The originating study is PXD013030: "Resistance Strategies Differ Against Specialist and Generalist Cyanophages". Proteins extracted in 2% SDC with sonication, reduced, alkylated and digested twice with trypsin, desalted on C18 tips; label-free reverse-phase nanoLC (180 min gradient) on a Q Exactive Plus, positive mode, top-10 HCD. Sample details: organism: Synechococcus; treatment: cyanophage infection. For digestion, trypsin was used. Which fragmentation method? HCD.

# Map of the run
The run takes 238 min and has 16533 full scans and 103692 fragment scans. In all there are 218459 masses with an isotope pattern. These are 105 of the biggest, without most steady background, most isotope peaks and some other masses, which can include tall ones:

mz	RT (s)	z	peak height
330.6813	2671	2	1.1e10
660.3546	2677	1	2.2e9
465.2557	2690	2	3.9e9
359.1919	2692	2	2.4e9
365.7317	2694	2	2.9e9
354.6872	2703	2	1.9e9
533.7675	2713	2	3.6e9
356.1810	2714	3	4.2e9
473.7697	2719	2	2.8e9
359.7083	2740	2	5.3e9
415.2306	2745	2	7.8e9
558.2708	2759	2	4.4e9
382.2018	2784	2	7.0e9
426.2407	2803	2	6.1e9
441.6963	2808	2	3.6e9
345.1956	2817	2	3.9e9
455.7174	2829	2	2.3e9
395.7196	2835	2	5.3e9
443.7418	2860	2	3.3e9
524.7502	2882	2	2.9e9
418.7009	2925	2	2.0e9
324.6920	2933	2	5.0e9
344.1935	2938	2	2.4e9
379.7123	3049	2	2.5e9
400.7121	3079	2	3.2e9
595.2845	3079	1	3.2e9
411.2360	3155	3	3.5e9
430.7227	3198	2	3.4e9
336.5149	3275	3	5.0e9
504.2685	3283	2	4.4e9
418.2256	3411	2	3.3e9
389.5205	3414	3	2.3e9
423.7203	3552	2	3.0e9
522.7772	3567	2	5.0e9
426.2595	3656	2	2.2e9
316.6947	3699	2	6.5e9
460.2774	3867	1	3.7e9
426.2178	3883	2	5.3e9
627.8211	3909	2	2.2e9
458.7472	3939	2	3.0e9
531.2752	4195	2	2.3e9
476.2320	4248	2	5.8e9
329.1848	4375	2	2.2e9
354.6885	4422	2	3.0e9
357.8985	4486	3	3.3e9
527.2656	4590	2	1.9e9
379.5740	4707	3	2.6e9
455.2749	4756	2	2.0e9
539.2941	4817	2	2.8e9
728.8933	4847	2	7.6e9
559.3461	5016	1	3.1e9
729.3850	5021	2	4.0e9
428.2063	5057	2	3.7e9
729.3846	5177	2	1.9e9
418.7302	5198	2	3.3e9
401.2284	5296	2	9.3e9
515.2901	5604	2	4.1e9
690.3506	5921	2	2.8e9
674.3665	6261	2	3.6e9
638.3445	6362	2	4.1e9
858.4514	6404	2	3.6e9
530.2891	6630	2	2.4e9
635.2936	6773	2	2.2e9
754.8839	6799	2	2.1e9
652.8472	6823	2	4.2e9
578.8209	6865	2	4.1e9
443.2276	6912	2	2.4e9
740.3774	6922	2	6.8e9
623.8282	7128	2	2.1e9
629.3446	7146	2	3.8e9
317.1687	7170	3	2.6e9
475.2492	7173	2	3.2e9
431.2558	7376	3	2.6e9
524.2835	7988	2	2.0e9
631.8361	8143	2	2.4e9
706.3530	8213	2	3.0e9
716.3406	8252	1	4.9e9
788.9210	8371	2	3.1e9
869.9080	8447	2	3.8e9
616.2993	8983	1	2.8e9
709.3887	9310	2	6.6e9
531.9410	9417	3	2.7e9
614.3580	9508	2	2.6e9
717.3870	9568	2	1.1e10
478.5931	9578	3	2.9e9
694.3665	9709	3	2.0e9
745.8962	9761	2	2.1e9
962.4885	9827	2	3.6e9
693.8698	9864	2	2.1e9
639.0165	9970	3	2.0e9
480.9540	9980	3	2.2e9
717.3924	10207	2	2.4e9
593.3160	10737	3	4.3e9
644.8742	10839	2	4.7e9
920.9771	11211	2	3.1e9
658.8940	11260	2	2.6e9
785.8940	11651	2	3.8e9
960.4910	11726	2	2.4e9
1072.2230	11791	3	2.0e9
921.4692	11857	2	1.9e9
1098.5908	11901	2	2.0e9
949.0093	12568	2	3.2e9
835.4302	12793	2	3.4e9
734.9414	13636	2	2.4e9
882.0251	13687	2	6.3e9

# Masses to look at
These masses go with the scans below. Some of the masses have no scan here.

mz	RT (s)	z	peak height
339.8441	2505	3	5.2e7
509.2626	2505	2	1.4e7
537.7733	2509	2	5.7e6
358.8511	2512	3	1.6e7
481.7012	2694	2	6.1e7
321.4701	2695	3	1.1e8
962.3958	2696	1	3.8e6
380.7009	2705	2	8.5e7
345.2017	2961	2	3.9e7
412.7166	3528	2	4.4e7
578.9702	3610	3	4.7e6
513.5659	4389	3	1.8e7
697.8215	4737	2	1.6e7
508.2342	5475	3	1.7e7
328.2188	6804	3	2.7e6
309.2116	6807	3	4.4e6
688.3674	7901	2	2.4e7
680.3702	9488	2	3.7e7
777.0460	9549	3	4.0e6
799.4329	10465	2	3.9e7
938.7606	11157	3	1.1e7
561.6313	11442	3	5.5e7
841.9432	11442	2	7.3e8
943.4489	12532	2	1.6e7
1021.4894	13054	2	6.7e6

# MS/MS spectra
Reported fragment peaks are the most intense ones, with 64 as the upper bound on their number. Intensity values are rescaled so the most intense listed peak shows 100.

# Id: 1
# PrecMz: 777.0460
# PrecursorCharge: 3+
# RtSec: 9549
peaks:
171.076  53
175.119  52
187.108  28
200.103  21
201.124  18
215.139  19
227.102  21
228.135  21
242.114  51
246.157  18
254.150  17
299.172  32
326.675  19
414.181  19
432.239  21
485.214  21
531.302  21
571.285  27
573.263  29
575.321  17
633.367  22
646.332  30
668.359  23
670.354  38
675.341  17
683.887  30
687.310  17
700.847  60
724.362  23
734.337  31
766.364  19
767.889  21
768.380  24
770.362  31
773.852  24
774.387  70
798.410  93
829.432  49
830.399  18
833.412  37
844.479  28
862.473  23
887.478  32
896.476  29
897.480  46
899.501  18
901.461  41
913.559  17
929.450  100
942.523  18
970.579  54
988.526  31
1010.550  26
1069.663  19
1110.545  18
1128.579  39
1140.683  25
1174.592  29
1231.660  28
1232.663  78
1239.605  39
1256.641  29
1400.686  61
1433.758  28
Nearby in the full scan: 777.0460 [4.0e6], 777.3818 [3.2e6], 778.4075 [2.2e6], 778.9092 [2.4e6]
Labelled peaks:
- y1, 175.119
- y2, 246.157
- b6-H2O^2, 326.675
- y3, 432.239
- y4, 531.302
- b5, 571.285
- y5, 646.332
- b6, 670.354
- y12^2, 700.847
- y13^2, 766.364
- y6, 774.387
- b7, 798.410
- y14^2, 830.399
- b15-H2O^2, 833.412
- y7, 887.478
- a8, 901.461
- b8, 929.450
- y8, 988.526
- y10, 1174.592
- y12, 1400.686
Leading candidate: RSPETVQMPEGETIQDVWAR
Reliability: 99%

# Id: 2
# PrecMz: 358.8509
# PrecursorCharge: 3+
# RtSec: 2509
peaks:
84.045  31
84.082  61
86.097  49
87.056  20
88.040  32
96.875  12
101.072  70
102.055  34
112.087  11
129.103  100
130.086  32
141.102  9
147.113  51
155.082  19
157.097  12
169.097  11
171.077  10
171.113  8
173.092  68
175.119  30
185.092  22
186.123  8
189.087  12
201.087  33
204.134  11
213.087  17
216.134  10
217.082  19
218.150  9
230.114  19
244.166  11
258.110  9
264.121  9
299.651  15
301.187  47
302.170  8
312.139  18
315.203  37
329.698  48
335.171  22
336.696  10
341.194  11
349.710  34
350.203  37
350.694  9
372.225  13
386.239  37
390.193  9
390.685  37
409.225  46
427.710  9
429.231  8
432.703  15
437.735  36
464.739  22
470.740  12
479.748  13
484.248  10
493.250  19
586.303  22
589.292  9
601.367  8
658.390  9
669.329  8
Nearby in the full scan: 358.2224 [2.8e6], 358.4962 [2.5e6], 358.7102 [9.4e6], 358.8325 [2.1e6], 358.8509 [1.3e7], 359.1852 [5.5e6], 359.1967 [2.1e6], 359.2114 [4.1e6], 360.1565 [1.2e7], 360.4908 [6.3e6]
Labelled peaks:
- E-H2O immonium, 84.045
- K-NH3 immonium, 84.082
- D immonium, 88.040
- E immonium, 102.055
- y1-H2O, 129.103
- y1-NH3, 130.086
- y1, 147.113
- a2, 173.092
- b2, 201.087
- y2, 218.150
- y3, 315.203
- y6^2, 329.698
- y9^3, 335.171
- y4, 386.239
- y8^2, 437.735
- y9-H2O^2, 493.250
- y6, 658.390
Leading candidate: AETDSK(+57.02)APAK
Reliability: 20%
Other contenders: (+57.02)-AETDSKAPAK 10%
The doubt is over which residue is modified.

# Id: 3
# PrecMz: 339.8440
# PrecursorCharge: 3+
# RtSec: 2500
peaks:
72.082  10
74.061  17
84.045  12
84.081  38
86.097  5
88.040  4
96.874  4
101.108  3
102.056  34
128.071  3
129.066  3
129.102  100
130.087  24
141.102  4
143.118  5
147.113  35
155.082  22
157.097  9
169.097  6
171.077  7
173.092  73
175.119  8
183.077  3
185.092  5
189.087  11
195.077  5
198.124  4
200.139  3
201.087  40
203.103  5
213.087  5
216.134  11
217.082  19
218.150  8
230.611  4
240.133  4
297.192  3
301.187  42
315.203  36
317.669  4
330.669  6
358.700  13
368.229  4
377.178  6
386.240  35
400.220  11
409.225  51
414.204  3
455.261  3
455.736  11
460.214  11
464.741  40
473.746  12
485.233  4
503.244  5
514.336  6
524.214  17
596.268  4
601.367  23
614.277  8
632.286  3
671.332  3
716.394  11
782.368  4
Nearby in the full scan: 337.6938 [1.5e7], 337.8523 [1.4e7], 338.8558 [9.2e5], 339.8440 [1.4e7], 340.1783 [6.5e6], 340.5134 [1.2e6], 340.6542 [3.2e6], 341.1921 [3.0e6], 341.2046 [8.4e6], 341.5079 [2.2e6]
Labelled peaks:
- y1^2, 74.061
- E-H2O immonium, 84.045
- K-NH3 immonium, 84.081
- D immonium, 88.040
- K immonium, 101.108
- E immonium, 102.056
- y1-H2O, 129.102
- y1-NH3, 130.087
- internal-AP-CO, 141.102
- y1, 147.113
- internal-AP, 169.097
- a2, 173.092
- b2-H2O, 183.077
- internal-TD-CO, 189.087
- internal-SK-H2O, 198.124
- y2-H2O, 200.139
- b2, 201.087
- internal-SK, 216.134
- internal-TD, 217.082
- y2, 218.150
- internal-APA, 240.133
- y3-H2O, 297.192
- y6^2, 301.187
- y3, 315.203
- y7^2, 358.700
- y4-H2O, 368.229
- y4, 386.240
- y8-H2O^2, 400.220
- y8^2, 409.225
- y9-H2O^2, 464.741
- y9^2, 473.746
- y5, 514.336
- y6, 601.367
- b6-H2O, 614.277
- b6, 632.286
- y7, 716.394
- b8-H2O, 782.368
Leading candidate: AETDSKAPAK
Reliability: 90%

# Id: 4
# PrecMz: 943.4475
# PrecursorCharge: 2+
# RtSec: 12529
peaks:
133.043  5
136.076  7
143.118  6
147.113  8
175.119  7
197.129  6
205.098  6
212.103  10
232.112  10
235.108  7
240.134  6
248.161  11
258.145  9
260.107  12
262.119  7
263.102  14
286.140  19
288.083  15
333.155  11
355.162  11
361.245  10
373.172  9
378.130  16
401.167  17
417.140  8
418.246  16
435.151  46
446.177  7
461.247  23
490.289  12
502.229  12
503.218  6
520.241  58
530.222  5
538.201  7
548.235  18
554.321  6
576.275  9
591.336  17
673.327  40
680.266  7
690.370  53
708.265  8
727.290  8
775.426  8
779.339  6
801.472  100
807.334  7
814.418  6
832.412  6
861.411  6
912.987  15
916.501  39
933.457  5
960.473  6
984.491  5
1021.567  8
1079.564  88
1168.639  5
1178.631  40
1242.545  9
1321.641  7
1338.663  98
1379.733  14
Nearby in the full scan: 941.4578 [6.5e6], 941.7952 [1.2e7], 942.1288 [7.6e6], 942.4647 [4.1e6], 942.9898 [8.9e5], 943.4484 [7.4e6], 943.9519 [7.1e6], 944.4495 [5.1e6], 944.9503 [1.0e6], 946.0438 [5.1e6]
Labelled peaks:
- C(cam) immonium, 133.043
- Y immonium, 136.076
- y1, 147.113
- internal-C(+57.02)V-CO, 232.112
- a2, 235.108
- y2, 248.161
- internal-C(+57.02)V, 260.107
- b2, 263.102
- internal-DGI, 286.140
- internal-DDG, 288.083
- y3, 361.245
- b3, 378.130
- internal-DDGI, 401.167
- b4-H2O, 417.140
- b4, 435.151
- y4, 490.289
- a5, 520.241
- b5-H2O, 530.222
- internal-C(+57.02)VYD, 538.201
- b5, 548.235
- internal-PLTEL, 554.321
- y5, 591.336
- a6, 680.266
- b6, 708.265
- a7, 779.339
- y7, 801.472
- b7, 807.334
- y8, 916.501
- y9, 1079.564
- y10, 1178.631
- y11-NH3, 1321.641
- y11, 1338.663
Leading candidate: FDDGIC(+57.02)VYDPLTELTK
Reliability: 99%

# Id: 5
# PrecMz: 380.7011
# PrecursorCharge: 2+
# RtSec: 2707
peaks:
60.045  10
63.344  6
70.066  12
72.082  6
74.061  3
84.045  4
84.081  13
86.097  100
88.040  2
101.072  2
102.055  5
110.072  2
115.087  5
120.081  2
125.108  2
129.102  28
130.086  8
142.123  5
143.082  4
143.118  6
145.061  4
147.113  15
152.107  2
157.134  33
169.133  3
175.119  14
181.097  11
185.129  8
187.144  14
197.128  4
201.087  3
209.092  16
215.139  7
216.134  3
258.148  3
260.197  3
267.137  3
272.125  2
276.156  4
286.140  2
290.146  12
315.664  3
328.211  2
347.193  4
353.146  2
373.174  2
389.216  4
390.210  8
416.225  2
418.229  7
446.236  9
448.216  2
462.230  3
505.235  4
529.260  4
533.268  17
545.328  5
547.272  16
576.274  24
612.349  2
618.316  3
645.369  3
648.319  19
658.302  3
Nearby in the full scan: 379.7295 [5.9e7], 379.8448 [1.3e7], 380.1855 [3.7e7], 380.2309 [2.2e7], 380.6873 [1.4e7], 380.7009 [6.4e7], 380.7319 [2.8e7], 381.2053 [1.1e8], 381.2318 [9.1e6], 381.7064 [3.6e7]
Labelled peaks:
- S immonium, 60.045
- Q-NH3 immonium, 84.045
- L/I immonium, 86.097
- D immonium, 88.040
- Q immonium, 101.072
- a2, 157.134
- y1, 175.119
- b2, 185.129
- y3, 390.210
- y4, 505.235
- y5, 576.274
Leading candidate: AIADQSR
Reliability: 55%

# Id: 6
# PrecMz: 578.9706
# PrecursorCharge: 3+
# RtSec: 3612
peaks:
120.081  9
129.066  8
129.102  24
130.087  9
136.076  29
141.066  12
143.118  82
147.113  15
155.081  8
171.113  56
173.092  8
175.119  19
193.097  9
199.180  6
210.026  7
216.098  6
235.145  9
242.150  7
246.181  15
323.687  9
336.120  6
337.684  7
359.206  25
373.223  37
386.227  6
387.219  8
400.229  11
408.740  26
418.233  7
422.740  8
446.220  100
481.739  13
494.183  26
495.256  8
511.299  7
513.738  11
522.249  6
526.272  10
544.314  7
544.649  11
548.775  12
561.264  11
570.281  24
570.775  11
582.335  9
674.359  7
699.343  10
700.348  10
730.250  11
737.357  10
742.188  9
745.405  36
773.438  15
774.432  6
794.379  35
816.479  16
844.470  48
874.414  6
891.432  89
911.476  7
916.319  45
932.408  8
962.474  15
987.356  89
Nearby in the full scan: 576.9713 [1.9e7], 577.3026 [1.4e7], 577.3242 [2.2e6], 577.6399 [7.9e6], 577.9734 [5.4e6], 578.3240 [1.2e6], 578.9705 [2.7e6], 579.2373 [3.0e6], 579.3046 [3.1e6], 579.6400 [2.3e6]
Labelled peaks:
- y1-H2O, 129.102
- y1-NH3, 130.087
- Y immonium, 136.076
- y1, 147.113
- b5^2, 337.684
- b6^2, 387.219
- b7^2, 422.740
- y9^2, 446.220
- y10^2, 481.739
- y4, 495.256
- b4, 511.299
- b5, 674.359
- y7, 737.357
- y8, 794.379
- b7, 844.470
- y9, 891.432
- y10, 962.474
Leading candidate: RKPEYVAPGGNAYGQK
Reliability: 99%

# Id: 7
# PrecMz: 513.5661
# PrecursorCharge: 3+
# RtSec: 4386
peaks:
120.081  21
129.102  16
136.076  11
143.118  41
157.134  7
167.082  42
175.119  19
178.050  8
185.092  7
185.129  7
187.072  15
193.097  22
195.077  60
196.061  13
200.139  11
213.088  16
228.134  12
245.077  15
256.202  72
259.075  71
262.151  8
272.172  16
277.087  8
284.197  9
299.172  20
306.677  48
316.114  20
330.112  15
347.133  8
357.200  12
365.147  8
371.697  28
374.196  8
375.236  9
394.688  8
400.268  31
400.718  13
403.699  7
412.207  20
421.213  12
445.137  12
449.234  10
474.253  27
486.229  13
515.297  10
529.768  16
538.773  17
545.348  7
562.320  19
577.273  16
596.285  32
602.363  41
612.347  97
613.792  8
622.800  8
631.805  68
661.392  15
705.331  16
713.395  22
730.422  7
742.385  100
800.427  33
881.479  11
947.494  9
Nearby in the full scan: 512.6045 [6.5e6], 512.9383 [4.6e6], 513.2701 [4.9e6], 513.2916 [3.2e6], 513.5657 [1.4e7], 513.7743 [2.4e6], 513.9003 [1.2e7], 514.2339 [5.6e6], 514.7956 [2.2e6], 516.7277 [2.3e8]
Labelled peaks:
- F immonium, 120.081
- y1, 175.119
- internal-AD, 187.072
- b2-CH4SO, 213.088
- internal-DE, 245.077
- b2-H2O, 259.075
- y2, 272.172
- b2, 277.087
- y5^2, 306.677
- internal-ADE, 316.114
- b3-H2O, 330.112
- y6^2, 357.200
- y3, 400.268
- y7^2, 400.718
- b4-H2O, 445.137
- y8^2, 474.253
- y4, 515.297
- y9-H2O^2, 529.768
- y9^2, 538.773
- y10^2, 596.285
- y5, 612.347
- y11-H2O^2, 622.800
- y11^2, 631.805
- y6, 713.395
- y7, 800.427
- y8, 947.494
Leading candidate: EM(+15.99)ADEFSTPDKPR
Reliability: 99%

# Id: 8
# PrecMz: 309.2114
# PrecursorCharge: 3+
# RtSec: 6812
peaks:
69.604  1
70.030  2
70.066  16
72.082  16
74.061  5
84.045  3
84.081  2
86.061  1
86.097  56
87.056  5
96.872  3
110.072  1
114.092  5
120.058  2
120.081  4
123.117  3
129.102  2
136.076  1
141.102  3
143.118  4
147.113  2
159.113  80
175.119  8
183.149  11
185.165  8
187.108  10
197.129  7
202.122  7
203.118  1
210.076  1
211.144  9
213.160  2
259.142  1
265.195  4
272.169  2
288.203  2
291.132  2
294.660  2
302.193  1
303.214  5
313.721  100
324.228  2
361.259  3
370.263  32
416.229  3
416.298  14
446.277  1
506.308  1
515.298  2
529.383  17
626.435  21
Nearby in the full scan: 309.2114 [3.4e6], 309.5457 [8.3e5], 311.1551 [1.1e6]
Labelled peaks:
- P immonium, 70.066
- V immonium, 72.082
- K-NH3 immonium, 84.081
- L/I immonium, 86.097
- a2, 159.113
- y1, 175.119
- internal-LP-CO, 183.149
- internal-VL-CO, 185.165
- b2, 187.108
- internal-LP, 211.144
- internal-VL, 213.160
- y4^2, 265.195
- y2, 303.214
- y5^2, 313.721
- internal-LPL, 324.228
- y6^2, 370.263
- y3, 416.298
- y4, 529.383
- y5, 626.435
Leading candidate: SVLPLLKR
Reliability: 99%

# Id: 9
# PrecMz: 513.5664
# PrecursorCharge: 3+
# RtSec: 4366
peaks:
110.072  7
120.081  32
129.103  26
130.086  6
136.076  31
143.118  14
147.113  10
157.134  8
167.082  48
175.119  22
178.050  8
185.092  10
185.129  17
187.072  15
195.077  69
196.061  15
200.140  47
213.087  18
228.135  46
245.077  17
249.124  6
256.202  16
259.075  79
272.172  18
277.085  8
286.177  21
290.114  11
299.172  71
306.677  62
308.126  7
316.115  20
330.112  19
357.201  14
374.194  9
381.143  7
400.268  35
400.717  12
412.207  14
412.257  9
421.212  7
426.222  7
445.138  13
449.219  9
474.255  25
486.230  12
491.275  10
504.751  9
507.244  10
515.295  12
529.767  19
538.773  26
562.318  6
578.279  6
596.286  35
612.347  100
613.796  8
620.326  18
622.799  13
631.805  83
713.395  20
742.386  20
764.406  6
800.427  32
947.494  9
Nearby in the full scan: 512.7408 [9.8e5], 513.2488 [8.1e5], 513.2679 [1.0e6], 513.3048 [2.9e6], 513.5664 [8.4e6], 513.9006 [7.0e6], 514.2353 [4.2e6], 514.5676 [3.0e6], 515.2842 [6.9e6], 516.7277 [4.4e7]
Same precursor as scan 7 and at about the same time. Shared peaks include scan 7's y6^2, y7, y7^2, y8, y8^2, y9^2, y10^2 and y11^2.
Labelled peaks:
- F immonium, 120.081
- y1, 175.119
- internal-AD, 187.072
- b2-CH4SO, 213.087
- internal-DE, 245.077
- b2-H2O, 259.075
- y2, 272.172
- b2, 277.085
- y5^2, 306.677
- internal-ADE, 316.115
- b3-H2O, 330.112
- y6^2, 357.201
- y3, 400.268
- y7^2, 400.717
- b4-H2O, 445.138
- y8^2, 474.255
- y4, 515.295
- y9-H2O^2, 529.767
- y9^2, 538.773
- y10^2, 596.286
- y5, 612.347
- y11-H2O^2, 622.799
- y11^2, 631.805
- y6, 713.395
- y7, 800.427
- y8, 947.494
Leading candidate: EM(+15.99)ADEFSTPDKPR
Reliability: 99%

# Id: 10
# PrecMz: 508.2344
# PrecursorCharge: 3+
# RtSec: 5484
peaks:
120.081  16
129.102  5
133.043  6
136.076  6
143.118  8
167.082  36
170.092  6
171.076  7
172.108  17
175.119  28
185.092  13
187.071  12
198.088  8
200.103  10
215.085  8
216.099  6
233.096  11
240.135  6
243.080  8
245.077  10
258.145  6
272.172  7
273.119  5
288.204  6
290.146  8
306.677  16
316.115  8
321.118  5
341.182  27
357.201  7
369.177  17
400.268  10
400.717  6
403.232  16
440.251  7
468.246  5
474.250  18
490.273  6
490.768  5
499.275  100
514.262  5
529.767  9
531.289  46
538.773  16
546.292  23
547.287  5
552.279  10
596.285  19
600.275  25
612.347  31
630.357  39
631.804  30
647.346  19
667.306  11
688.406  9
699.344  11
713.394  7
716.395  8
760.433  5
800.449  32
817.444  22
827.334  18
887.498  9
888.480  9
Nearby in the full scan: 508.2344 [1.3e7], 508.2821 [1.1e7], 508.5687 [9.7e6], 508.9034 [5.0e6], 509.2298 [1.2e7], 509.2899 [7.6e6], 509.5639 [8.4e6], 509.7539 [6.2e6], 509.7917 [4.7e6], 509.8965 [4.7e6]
Compared with scan 7, this peptide measures about 16.00 Da lighter. The peaks in common include scan 7's y5^2, y6, y6^2, y7^2, y8^2, y9^2, y10^2 and y11^2.
Labelled peaks:
- F immonium, 120.081
- y1, 175.119
- a2, 233.096
- b2-H2O, 243.080
- y2, 272.172
- y5^2, 306.677
- internal-ADE, 316.115
- internal-PDK, 341.182
- y6^2, 357.201
- y3, 400.268
- y7^2, 400.717
- y8^2, 474.250
- y9-H2O^2, 529.767
- y9^2, 538.773
- y10^2, 596.285
- y5, 612.347
- y11^2, 631.804
- y6, 713.394
Leading candidate: EMADEFSTPDKPR
Reliability: 99%
Probably co-isolated: QSGLVQIDR (2+, m/z 508.28): b2 216.099, b3 273.119, y2 290.146, y3 403.232, y4 531.289, y5 630.357, y8 887.498

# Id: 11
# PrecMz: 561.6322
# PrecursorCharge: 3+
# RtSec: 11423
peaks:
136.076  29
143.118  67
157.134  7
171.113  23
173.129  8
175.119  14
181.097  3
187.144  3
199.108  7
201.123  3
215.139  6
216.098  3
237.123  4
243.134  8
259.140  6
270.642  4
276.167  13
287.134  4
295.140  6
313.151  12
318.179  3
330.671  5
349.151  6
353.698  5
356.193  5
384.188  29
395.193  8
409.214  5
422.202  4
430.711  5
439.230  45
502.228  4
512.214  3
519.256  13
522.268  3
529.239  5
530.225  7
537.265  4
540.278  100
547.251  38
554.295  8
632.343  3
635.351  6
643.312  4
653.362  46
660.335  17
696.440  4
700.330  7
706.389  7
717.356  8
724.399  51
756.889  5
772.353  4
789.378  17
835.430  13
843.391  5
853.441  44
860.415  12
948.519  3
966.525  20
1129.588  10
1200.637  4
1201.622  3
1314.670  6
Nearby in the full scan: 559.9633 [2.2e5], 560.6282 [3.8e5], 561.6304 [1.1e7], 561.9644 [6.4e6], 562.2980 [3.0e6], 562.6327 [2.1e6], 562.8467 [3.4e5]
Labelled peaks:
- Y immonium, 136.076
- a2, 143.118
- b2, 171.113
- y1, 175.119
- internal-PT-H2O, 181.097
- internal-LT-CO, 187.144
- internal-PT, 199.108
- internal-LT, 215.139
- internal-TN, 216.098
- internal-IE, 243.134
- y2-NH3, 259.140
- y4^2, 270.642
- y2, 276.167
- internal-TNA, 287.134
- internal-PTN-H2O, 295.140
- internal-PTN, 313.151
- y5-H2O^2, 318.179
- internal-NAY, 349.151
- y6-H2O^2, 353.698
- internal-PTNA, 384.188
- y3-NH3, 422.202
- y3, 439.230
- y4-H2O, 522.268
- b6-NH3, 537.265
- y4, 540.278
- internal-PTNAY, 547.251
- b6, 554.295
- y5-H2O, 635.351
- y5, 653.362
- internal-PTNAYI, 660.335
- b7-NH3, 700.330
- y6-H2O, 706.389
- b7, 717.356
- y6, 724.399
- y13^2, 756.889
- y7-H2O, 835.430
- y7, 853.441
- y8-H2O, 948.519
- y8, 966.525
- y9, 1129.588
- y10, 1200.637
- y11, 1314.670
Leading candidate: GLPTNAYIEALTYTR
Reliability: 99%

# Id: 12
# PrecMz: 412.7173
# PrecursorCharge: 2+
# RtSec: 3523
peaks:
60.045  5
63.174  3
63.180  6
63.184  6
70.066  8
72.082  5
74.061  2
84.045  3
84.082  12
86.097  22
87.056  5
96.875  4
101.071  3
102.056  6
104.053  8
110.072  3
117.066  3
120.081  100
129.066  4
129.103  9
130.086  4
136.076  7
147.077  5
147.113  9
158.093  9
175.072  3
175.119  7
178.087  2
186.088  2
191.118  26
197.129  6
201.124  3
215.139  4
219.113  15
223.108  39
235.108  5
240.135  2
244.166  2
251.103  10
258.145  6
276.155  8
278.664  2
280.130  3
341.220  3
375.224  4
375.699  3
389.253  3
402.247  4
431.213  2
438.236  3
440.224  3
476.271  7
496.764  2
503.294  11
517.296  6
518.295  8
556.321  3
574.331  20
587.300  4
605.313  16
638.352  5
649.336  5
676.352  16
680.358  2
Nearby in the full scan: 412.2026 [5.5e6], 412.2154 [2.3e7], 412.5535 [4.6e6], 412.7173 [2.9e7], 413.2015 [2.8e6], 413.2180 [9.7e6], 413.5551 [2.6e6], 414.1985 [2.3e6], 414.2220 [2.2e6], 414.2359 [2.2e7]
Labelled peaks:
- a1, 60.045
- V immonium, 72.082
- T immonium, 74.061
- Y immonium, 136.076
- y1-NH3, 158.093
- y1, 175.119
- a2, 223.108
- b2, 251.103
- y6-H2O^2, 278.664
- y4, 402.247
- y5, 503.294
- y6-H2O, 556.321
- y6, 574.331
Leading candidate: SYATAVGR
Reliability: 98%

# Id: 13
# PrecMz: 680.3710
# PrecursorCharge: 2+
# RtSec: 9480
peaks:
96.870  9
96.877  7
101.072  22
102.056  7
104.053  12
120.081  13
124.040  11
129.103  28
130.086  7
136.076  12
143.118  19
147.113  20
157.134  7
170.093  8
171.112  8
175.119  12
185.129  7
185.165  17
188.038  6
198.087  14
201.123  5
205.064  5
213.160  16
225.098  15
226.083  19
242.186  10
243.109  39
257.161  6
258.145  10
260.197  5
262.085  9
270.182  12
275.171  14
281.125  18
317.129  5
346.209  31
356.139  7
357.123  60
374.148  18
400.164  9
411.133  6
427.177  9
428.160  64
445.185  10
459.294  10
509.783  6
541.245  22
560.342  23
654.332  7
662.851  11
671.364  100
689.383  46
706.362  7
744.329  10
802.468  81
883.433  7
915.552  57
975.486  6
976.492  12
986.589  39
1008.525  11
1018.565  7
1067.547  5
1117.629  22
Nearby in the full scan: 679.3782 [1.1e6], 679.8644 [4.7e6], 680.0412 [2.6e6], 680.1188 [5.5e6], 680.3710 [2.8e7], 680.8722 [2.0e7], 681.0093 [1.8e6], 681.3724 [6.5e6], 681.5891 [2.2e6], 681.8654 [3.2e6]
Labelled peaks:
- a1, 101.072
- E immonium, 102.056
- M immonium, 104.053
- y1-H2O, 129.103
- y1-NH3, 130.086
- y1, 147.113
- internal-AL-CO, 157.134
- internal-AL, 185.129
- b2-H2O, 225.098
- b2-NH3, 226.083
- b2, 243.109
- y2-H2O, 257.161
- y2-NH3, 258.145
- y2, 275.171
- internal-NMA, 317.129
- y3, 346.209
- b3-H2O, 356.139
- b3-NH3, 357.123
- b3, 374.148
- b4-H2O, 427.177
- b4-NH3, 428.160
- b4, 445.185
- y4, 459.294
- b5-NH3, 541.245
- y5, 560.342
- b6-NH3, 654.332
- y6, 689.383
- y7, 802.468
- b8-H2O, 883.433
- y8, 915.552
- y9, 986.589
- b10-H2O, 1067.547
- y10, 1117.629
Leading candidate: QNMALLETIAQK
Reliability: 99%

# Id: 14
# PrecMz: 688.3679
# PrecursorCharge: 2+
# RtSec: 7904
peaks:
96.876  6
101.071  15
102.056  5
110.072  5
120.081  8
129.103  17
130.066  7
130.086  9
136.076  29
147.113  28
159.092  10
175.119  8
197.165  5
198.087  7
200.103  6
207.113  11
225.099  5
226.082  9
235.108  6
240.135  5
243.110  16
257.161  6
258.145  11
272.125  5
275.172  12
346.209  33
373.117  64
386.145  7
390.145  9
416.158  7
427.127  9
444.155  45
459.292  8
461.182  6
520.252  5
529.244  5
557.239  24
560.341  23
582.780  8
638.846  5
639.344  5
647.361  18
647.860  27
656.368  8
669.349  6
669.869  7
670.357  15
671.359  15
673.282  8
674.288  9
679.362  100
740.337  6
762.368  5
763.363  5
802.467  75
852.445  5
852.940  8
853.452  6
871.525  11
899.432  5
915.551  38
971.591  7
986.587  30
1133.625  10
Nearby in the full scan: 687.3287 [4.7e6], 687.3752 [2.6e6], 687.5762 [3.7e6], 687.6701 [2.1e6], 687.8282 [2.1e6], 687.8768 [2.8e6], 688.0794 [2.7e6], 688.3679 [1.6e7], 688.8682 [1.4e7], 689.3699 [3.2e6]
Compared with scan 13, the neutral mass is about 15.99 Da heavier. Shared peaks include scan 13's y1, y2, y3, y4, y5, y7, y8 and y9. Moved by the same mass: that scan's b3 to 390.145, b4 to 461.182, y10 to 1133.625.
Labelled peaks:
- a1, 101.071
- E immonium, 102.056
- y1-H2O, 129.103
- y1-NH3, 130.086
- y1, 147.113
- internal-AQ, 200.103
- b2-H2O, 225.099
- b2-NH3, 226.082
- b2, 243.110
- y2-H2O, 257.161
- y2-NH3, 258.145
- y2, 275.172
- y3, 346.209
- b3-NH3, 373.117
- b3, 390.145
- b4-NH3, 444.155
- y4, 459.292
- b4, 461.182
- b5-NH3, 557.239
- y5, 560.341
- p-CH4SO^2, 656.368
- p-H2O^2, 679.362
- y7, 802.467
- b8-H2O, 899.432
- y8, 915.551
- y9, 986.587
- y10, 1133.625
Leading candidate: QNM(+15.99)ALLETIAQK
Reliability: 99%

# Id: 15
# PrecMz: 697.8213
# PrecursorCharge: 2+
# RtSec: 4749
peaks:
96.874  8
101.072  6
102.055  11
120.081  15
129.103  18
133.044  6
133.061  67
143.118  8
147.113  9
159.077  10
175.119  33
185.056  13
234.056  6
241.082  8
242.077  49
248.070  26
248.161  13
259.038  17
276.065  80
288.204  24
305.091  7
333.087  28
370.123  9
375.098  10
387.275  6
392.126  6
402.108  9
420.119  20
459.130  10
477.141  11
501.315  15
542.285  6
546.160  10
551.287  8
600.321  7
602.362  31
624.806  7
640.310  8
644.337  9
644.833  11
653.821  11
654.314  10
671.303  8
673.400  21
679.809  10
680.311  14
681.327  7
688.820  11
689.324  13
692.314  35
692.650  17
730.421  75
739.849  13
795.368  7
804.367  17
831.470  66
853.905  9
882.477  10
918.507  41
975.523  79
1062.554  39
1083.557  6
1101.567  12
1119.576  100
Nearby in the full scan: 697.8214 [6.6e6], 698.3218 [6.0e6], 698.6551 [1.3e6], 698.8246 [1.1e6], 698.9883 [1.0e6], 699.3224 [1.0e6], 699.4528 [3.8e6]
Labelled peaks:
- C(cam) immonium, 133.044
- internal-TG, 159.077
- y1, 175.119
- a2, 248.070
- b2, 276.065
- y2, 288.204
- a3, 305.091
- b3, 333.087
- y3, 387.275
- a4, 392.126
- b4-H2O, 402.108
- b4, 420.119
- b5-H2O, 459.130
- b5, 477.141
- y4, 501.315
- b6-H2O, 546.160
- y12-H2O^2, 551.287
- y5, 602.362
- y13^2, 640.310
- y6, 673.400
- p-H2O^2, 688.820
- p-H2O^2 iso1, 689.324
- y7, 730.421
- y8, 831.470
- y9, 918.507
- y10, 975.523
- y11, 1062.554
- y12-H2O, 1101.567
- y12, 1119.576
Leading candidate: DC(+57.02)GSGSTGATNVLR
Reliability: 99%

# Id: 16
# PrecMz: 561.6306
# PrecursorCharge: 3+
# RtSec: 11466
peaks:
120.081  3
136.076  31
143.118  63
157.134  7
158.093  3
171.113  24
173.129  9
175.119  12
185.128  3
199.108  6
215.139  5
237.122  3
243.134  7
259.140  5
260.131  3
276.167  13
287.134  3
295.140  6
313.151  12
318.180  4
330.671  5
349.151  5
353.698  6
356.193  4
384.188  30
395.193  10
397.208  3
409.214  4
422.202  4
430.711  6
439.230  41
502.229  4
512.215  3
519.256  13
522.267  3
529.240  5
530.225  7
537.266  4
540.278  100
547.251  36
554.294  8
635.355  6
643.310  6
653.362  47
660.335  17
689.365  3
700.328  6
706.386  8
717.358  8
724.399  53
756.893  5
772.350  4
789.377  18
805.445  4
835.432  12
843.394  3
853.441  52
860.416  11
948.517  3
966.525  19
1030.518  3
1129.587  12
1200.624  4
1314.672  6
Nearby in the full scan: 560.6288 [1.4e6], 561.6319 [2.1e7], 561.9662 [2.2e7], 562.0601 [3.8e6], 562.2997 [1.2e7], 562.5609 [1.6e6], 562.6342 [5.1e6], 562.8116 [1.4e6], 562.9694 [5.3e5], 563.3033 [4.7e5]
The same precursor as scan 11. Recurring here: that scan's y5, y6, y7, y8, y9, y10, y11 and y13^2.
Labelled peaks:
- Y immonium, 136.076
- a2, 143.118
- internal-AL-CO, 157.134
- y1-NH3, 158.093
- b2, 171.113
- y1, 175.119
- internal-AL, 185.128
- internal-PT, 199.108
- internal-LT, 215.139
- internal-IE, 243.134
- y2-NH3, 259.140
- y2, 276.167
- internal-TNA, 287.134
- internal-PTN-H2O, 295.140
- internal-PTN, 313.151
- y5-H2O^2, 318.180
- internal-NAY, 349.151
- y6-H2O^2, 353.698
- internal-PTNA, 384.188
- y3-NH3, 422.202
- y3, 439.230
- y4-H2O, 522.267
- b6-NH3, 537.266
- y4, 540.278
- internal-PTNAY, 547.251
- b6, 554.294
- y5-H2O, 635.355
- y5, 653.362
- internal-PTNAYI, 660.335
- a7, 689.365
- b7-NH3, 700.328
- y6-H2O, 706.386
- b7, 717.358
- y6, 724.399
- y13^2, 756.893
- y7-H2O, 835.432
- y7, 853.441
- y8-H2O, 948.517
- y8, 966.525
- b10, 1030.518
- y9, 1129.587
- y10, 1200.624
- y11, 1314.672
Leading candidate: GLPTNAYIEALTYTR
Reliability: 99%

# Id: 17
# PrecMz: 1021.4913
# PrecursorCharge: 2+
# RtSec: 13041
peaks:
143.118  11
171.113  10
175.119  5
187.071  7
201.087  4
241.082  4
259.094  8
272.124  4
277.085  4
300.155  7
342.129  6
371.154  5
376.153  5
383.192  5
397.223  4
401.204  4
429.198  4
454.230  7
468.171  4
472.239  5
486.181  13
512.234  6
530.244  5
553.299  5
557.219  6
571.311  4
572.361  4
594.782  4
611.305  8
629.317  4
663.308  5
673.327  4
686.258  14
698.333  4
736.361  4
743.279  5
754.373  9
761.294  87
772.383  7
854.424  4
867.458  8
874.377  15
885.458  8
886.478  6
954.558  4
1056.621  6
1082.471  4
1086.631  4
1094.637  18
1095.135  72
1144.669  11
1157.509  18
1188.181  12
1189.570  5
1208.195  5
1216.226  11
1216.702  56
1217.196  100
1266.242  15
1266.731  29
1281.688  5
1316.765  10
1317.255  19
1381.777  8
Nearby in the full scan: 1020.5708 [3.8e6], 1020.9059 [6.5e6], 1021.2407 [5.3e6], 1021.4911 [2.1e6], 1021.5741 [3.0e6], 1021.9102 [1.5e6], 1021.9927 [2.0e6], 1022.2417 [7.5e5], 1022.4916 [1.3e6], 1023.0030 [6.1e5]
Labelled peaks:
- y2-H2O, 187.071
- internal-AEA, 272.124
- internal-EAV, 300.155
- internal-PGSE, 371.154
- b4-H2O, 383.192
- internal-LPW, 397.223
- b4, 401.204
- b5-H2O, 454.230
- b5, 472.239
- internal-PGSED, 486.181
- b6-H2O, 553.299
- internal-PGSEDA, 557.219
- b6, 571.311
- y8-H2O, 743.279
- b9-H2O, 754.373
- y8, 761.294
- b9, 772.383
- b10-H2O, 867.458
- y9, 874.377
- b10, 885.458
- y11, 1157.509
- b13, 1281.688
Leading candidate: SIAEAVGSGLPWLPGSEDAEG
Reliability: 90%

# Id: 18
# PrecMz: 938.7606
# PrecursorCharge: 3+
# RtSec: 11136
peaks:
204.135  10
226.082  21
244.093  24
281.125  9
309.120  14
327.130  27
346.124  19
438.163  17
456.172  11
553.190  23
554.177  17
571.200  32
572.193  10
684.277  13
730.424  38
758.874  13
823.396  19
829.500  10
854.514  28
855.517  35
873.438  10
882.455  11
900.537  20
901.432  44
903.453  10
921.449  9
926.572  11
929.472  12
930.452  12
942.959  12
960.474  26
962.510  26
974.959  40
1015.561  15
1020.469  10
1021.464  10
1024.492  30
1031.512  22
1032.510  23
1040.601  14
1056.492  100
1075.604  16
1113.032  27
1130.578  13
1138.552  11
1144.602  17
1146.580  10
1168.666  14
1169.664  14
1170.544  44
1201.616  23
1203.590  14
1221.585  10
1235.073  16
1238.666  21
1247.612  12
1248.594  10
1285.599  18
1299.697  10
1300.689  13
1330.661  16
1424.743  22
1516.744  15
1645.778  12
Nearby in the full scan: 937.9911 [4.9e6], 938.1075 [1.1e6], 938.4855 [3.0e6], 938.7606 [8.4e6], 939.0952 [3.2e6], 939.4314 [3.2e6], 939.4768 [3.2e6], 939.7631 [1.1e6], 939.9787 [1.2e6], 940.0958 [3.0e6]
Labelled peaks:
- b2-H2O, 226.082
- b2, 244.093
- b3-H2O, 327.130
- internal-TED, 346.124
- b4-H2O, 456.172
- b5-H2O, 571.200
- b5-NH3, 572.193
- b6-H2O, 684.277
- y6, 730.424
- y13^2, 758.874
- y14^2, 823.396
- y7, 829.500
- y8, 900.537
- y16^2, 901.432
- y17-CH4SO^2, 942.959
- y17^2, 974.959
- y9, 1015.561
- y18-CH4SO^2, 1024.492
- y18^2, 1056.492
- y19^2, 1113.032
- y10, 1130.578
- y20-CH4SO^2, 1138.552
- y20^2, 1170.544
- y11, 1201.616
- y21^2, 1235.073
- y22^2, 1285.599
- y12, 1330.661
- y13, 1516.744
- y14, 1645.778
Leading candidate: ENTEDIYM(+15.99)GVEWEADDAVGQELRK via the M+1 peak
Reliability: 99%

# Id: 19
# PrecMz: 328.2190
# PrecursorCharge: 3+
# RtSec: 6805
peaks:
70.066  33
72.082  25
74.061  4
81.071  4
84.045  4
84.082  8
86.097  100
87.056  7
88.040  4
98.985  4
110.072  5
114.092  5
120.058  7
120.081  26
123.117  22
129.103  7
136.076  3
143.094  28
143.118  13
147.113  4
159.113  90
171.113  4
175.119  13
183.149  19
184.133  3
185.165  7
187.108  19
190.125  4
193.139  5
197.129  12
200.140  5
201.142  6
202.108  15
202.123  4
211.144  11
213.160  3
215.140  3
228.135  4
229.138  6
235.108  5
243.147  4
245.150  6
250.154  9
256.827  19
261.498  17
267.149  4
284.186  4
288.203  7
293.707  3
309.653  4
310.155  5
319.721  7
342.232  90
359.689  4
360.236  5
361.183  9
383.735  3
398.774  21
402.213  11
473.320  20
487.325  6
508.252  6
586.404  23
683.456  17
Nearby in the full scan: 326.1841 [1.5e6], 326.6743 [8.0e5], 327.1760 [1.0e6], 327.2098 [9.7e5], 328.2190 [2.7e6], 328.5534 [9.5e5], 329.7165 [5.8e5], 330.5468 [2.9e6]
Relative to scan 8, this peptide measures about 57.02 Da heavier. The peaks in common include that scan's b2 and y1. Shifted by that mass, divided by the ion's charge: that scan's y2 to 360.236, y3 to 473.320, y4 to 586.404, y4^2 to 293.707, y5 to 683.456.
Labelled peaks:
- P immonium, 70.066
- V immonium, 72.082
- L/I immonium, 86.097
- a2, 159.113
- y1, 175.119
- internal-LP-CO, 183.149
- internal-VL-CO, 185.165
- b2, 187.108
- internal-LP, 211.144
- internal-VL, 213.160
- y4^2, 293.707
- y5^2, 342.232
- y2, 360.236
- y6^2, 398.774
- y3, 473.320
- y4, 586.404
- y5, 683.456
Leading candidate: SVLPLLK(+57.02)R
Reliability: 90%

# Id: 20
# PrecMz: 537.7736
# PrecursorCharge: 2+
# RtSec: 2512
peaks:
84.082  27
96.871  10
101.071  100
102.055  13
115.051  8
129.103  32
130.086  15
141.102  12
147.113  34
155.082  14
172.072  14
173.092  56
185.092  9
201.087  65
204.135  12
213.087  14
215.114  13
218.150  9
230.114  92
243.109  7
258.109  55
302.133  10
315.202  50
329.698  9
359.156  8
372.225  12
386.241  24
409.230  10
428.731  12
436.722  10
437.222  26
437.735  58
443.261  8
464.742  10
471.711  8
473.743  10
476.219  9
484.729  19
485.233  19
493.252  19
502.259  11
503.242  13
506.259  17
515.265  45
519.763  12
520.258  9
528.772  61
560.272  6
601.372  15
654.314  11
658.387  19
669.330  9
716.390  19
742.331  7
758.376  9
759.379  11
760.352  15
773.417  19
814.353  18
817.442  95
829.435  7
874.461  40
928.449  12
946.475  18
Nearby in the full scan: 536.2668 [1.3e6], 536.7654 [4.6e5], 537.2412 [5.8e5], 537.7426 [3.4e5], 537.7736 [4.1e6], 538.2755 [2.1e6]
Relative to scan 3, the neutral mass is about 57.02 Da heavier. Recurring here: scan 3's b2, y1, y2, y3 and y4. Shifted by that mass, divided by the ion's charge: that scan's y6 to 658.387, y6^2 to 329.698, y7 to 773.417, y8^2 to 437.735, y9^2 to 502.259.
Labelled peaks:
- K-NH3 immonium, 84.082
- E immonium, 102.055
- y1-H2O, 129.103
- y1-NH3, 130.086
- y1, 147.113
- a2, 173.092
- b2, 201.087
- y2, 218.150
- b3, 302.133
- y3, 315.202
- y6^2, 329.698
- y4, 386.241
- y8-H2O^2, 428.731
- y8^2, 437.735
- y9-H2O^2, 493.252
- y9^2, 502.259
- p-H2O^2, 528.772
- y6, 658.387
- b7-H2O, 742.331
- b7, 760.352
- y7, 773.417
- y8, 874.461
- b9, 928.449
Leading candidate: AETDSK(+57.02)APAK
Reliability: 65%

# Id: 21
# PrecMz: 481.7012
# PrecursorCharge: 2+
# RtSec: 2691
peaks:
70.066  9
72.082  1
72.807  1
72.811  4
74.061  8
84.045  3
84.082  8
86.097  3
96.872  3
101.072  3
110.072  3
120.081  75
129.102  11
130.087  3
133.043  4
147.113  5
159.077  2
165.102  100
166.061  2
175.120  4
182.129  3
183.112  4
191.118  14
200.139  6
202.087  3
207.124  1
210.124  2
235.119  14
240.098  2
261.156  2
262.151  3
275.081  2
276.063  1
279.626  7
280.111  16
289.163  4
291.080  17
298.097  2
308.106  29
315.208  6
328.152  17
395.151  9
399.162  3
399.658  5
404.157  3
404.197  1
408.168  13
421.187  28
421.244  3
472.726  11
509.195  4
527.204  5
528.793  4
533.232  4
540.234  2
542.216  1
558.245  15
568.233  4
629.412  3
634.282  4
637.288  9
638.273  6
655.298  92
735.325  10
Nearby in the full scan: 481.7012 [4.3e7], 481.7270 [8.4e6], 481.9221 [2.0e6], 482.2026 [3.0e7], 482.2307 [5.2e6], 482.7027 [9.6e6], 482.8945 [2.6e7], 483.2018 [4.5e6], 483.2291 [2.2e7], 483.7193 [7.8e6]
Labelled peaks:
- P immonium, 70.066
- K-NH3 immonium, 84.082
- H immonium, 110.072
- F immonium, 120.081
- y1-H2O, 129.102
- y1-NH3, 130.087
- C(cam) immonium, 133.043
- y1, 147.113
- internal-PH-CO, 207.124
- internal-PH, 235.119
- y2, 261.156
- internal-C(+57.02)N, 275.081
- y4^2, 279.626
- a2, 280.111
- internal-HC(+57.02), 298.097
- b2, 308.106
- y5^2, 328.152
- internal-C(+57.02)PH, 395.151
- y6-NH3^2, 399.658
- y3-NH3, 404.157
- y6^2, 408.168
- y3, 421.187
- internal-PHC(+57.02)N, 509.195
- y4-H2O, 540.234
- b4, 542.216
- y4, 558.245
- y5-NH3, 638.273
- y5, 655.298
Leading candidate: FC(+57.02)PHC(+57.02)NK
Reliability: 99%

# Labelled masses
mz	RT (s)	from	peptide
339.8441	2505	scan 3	AETDSKAPAK
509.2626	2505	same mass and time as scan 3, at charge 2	AETDSKAPAK
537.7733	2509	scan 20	AETDSK(+57.02)APAK (uncertain)
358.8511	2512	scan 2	AETDSK(+57.02)APAK (only a guess)
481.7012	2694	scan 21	FC(+57.02)PHC(+57.02)NK
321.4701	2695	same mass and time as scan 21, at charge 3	FC(+57.02)PHC(+57.02)NK
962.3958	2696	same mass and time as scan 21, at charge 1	FC(+57.02)PHC(+57.02)NK
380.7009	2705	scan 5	AIADQSR (uncertain)
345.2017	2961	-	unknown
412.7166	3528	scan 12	SYATAVGR
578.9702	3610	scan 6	RKPEYVAPGGNAYGQK
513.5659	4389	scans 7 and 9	EM(+15.99)ADEFSTPDKPR
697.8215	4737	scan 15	DC(+57.02)GSGSTGATNVLR
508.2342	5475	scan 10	EMADEFSTPDKPR
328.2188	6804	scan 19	SVLPLLK(+57.02)R
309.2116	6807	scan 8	SVLPLLKR
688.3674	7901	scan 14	QNM(+15.99)ALLETIAQK
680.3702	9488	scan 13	QNMALLETIAQK
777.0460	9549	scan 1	RSPETVQMPEGETIQDVWAR
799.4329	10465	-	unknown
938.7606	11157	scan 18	ENTEDIYM(+15.99)GVEWEADDAVGQELRK via the M+1 peak
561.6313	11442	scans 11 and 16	GLPTNAYIEALTYTR
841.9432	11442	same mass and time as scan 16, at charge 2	GLPTNAYIEALTYTR
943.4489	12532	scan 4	FDDGIC(+57.02)VYDPLTELTK
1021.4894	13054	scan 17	SIAEAVGSGLPWLPGSEDAEG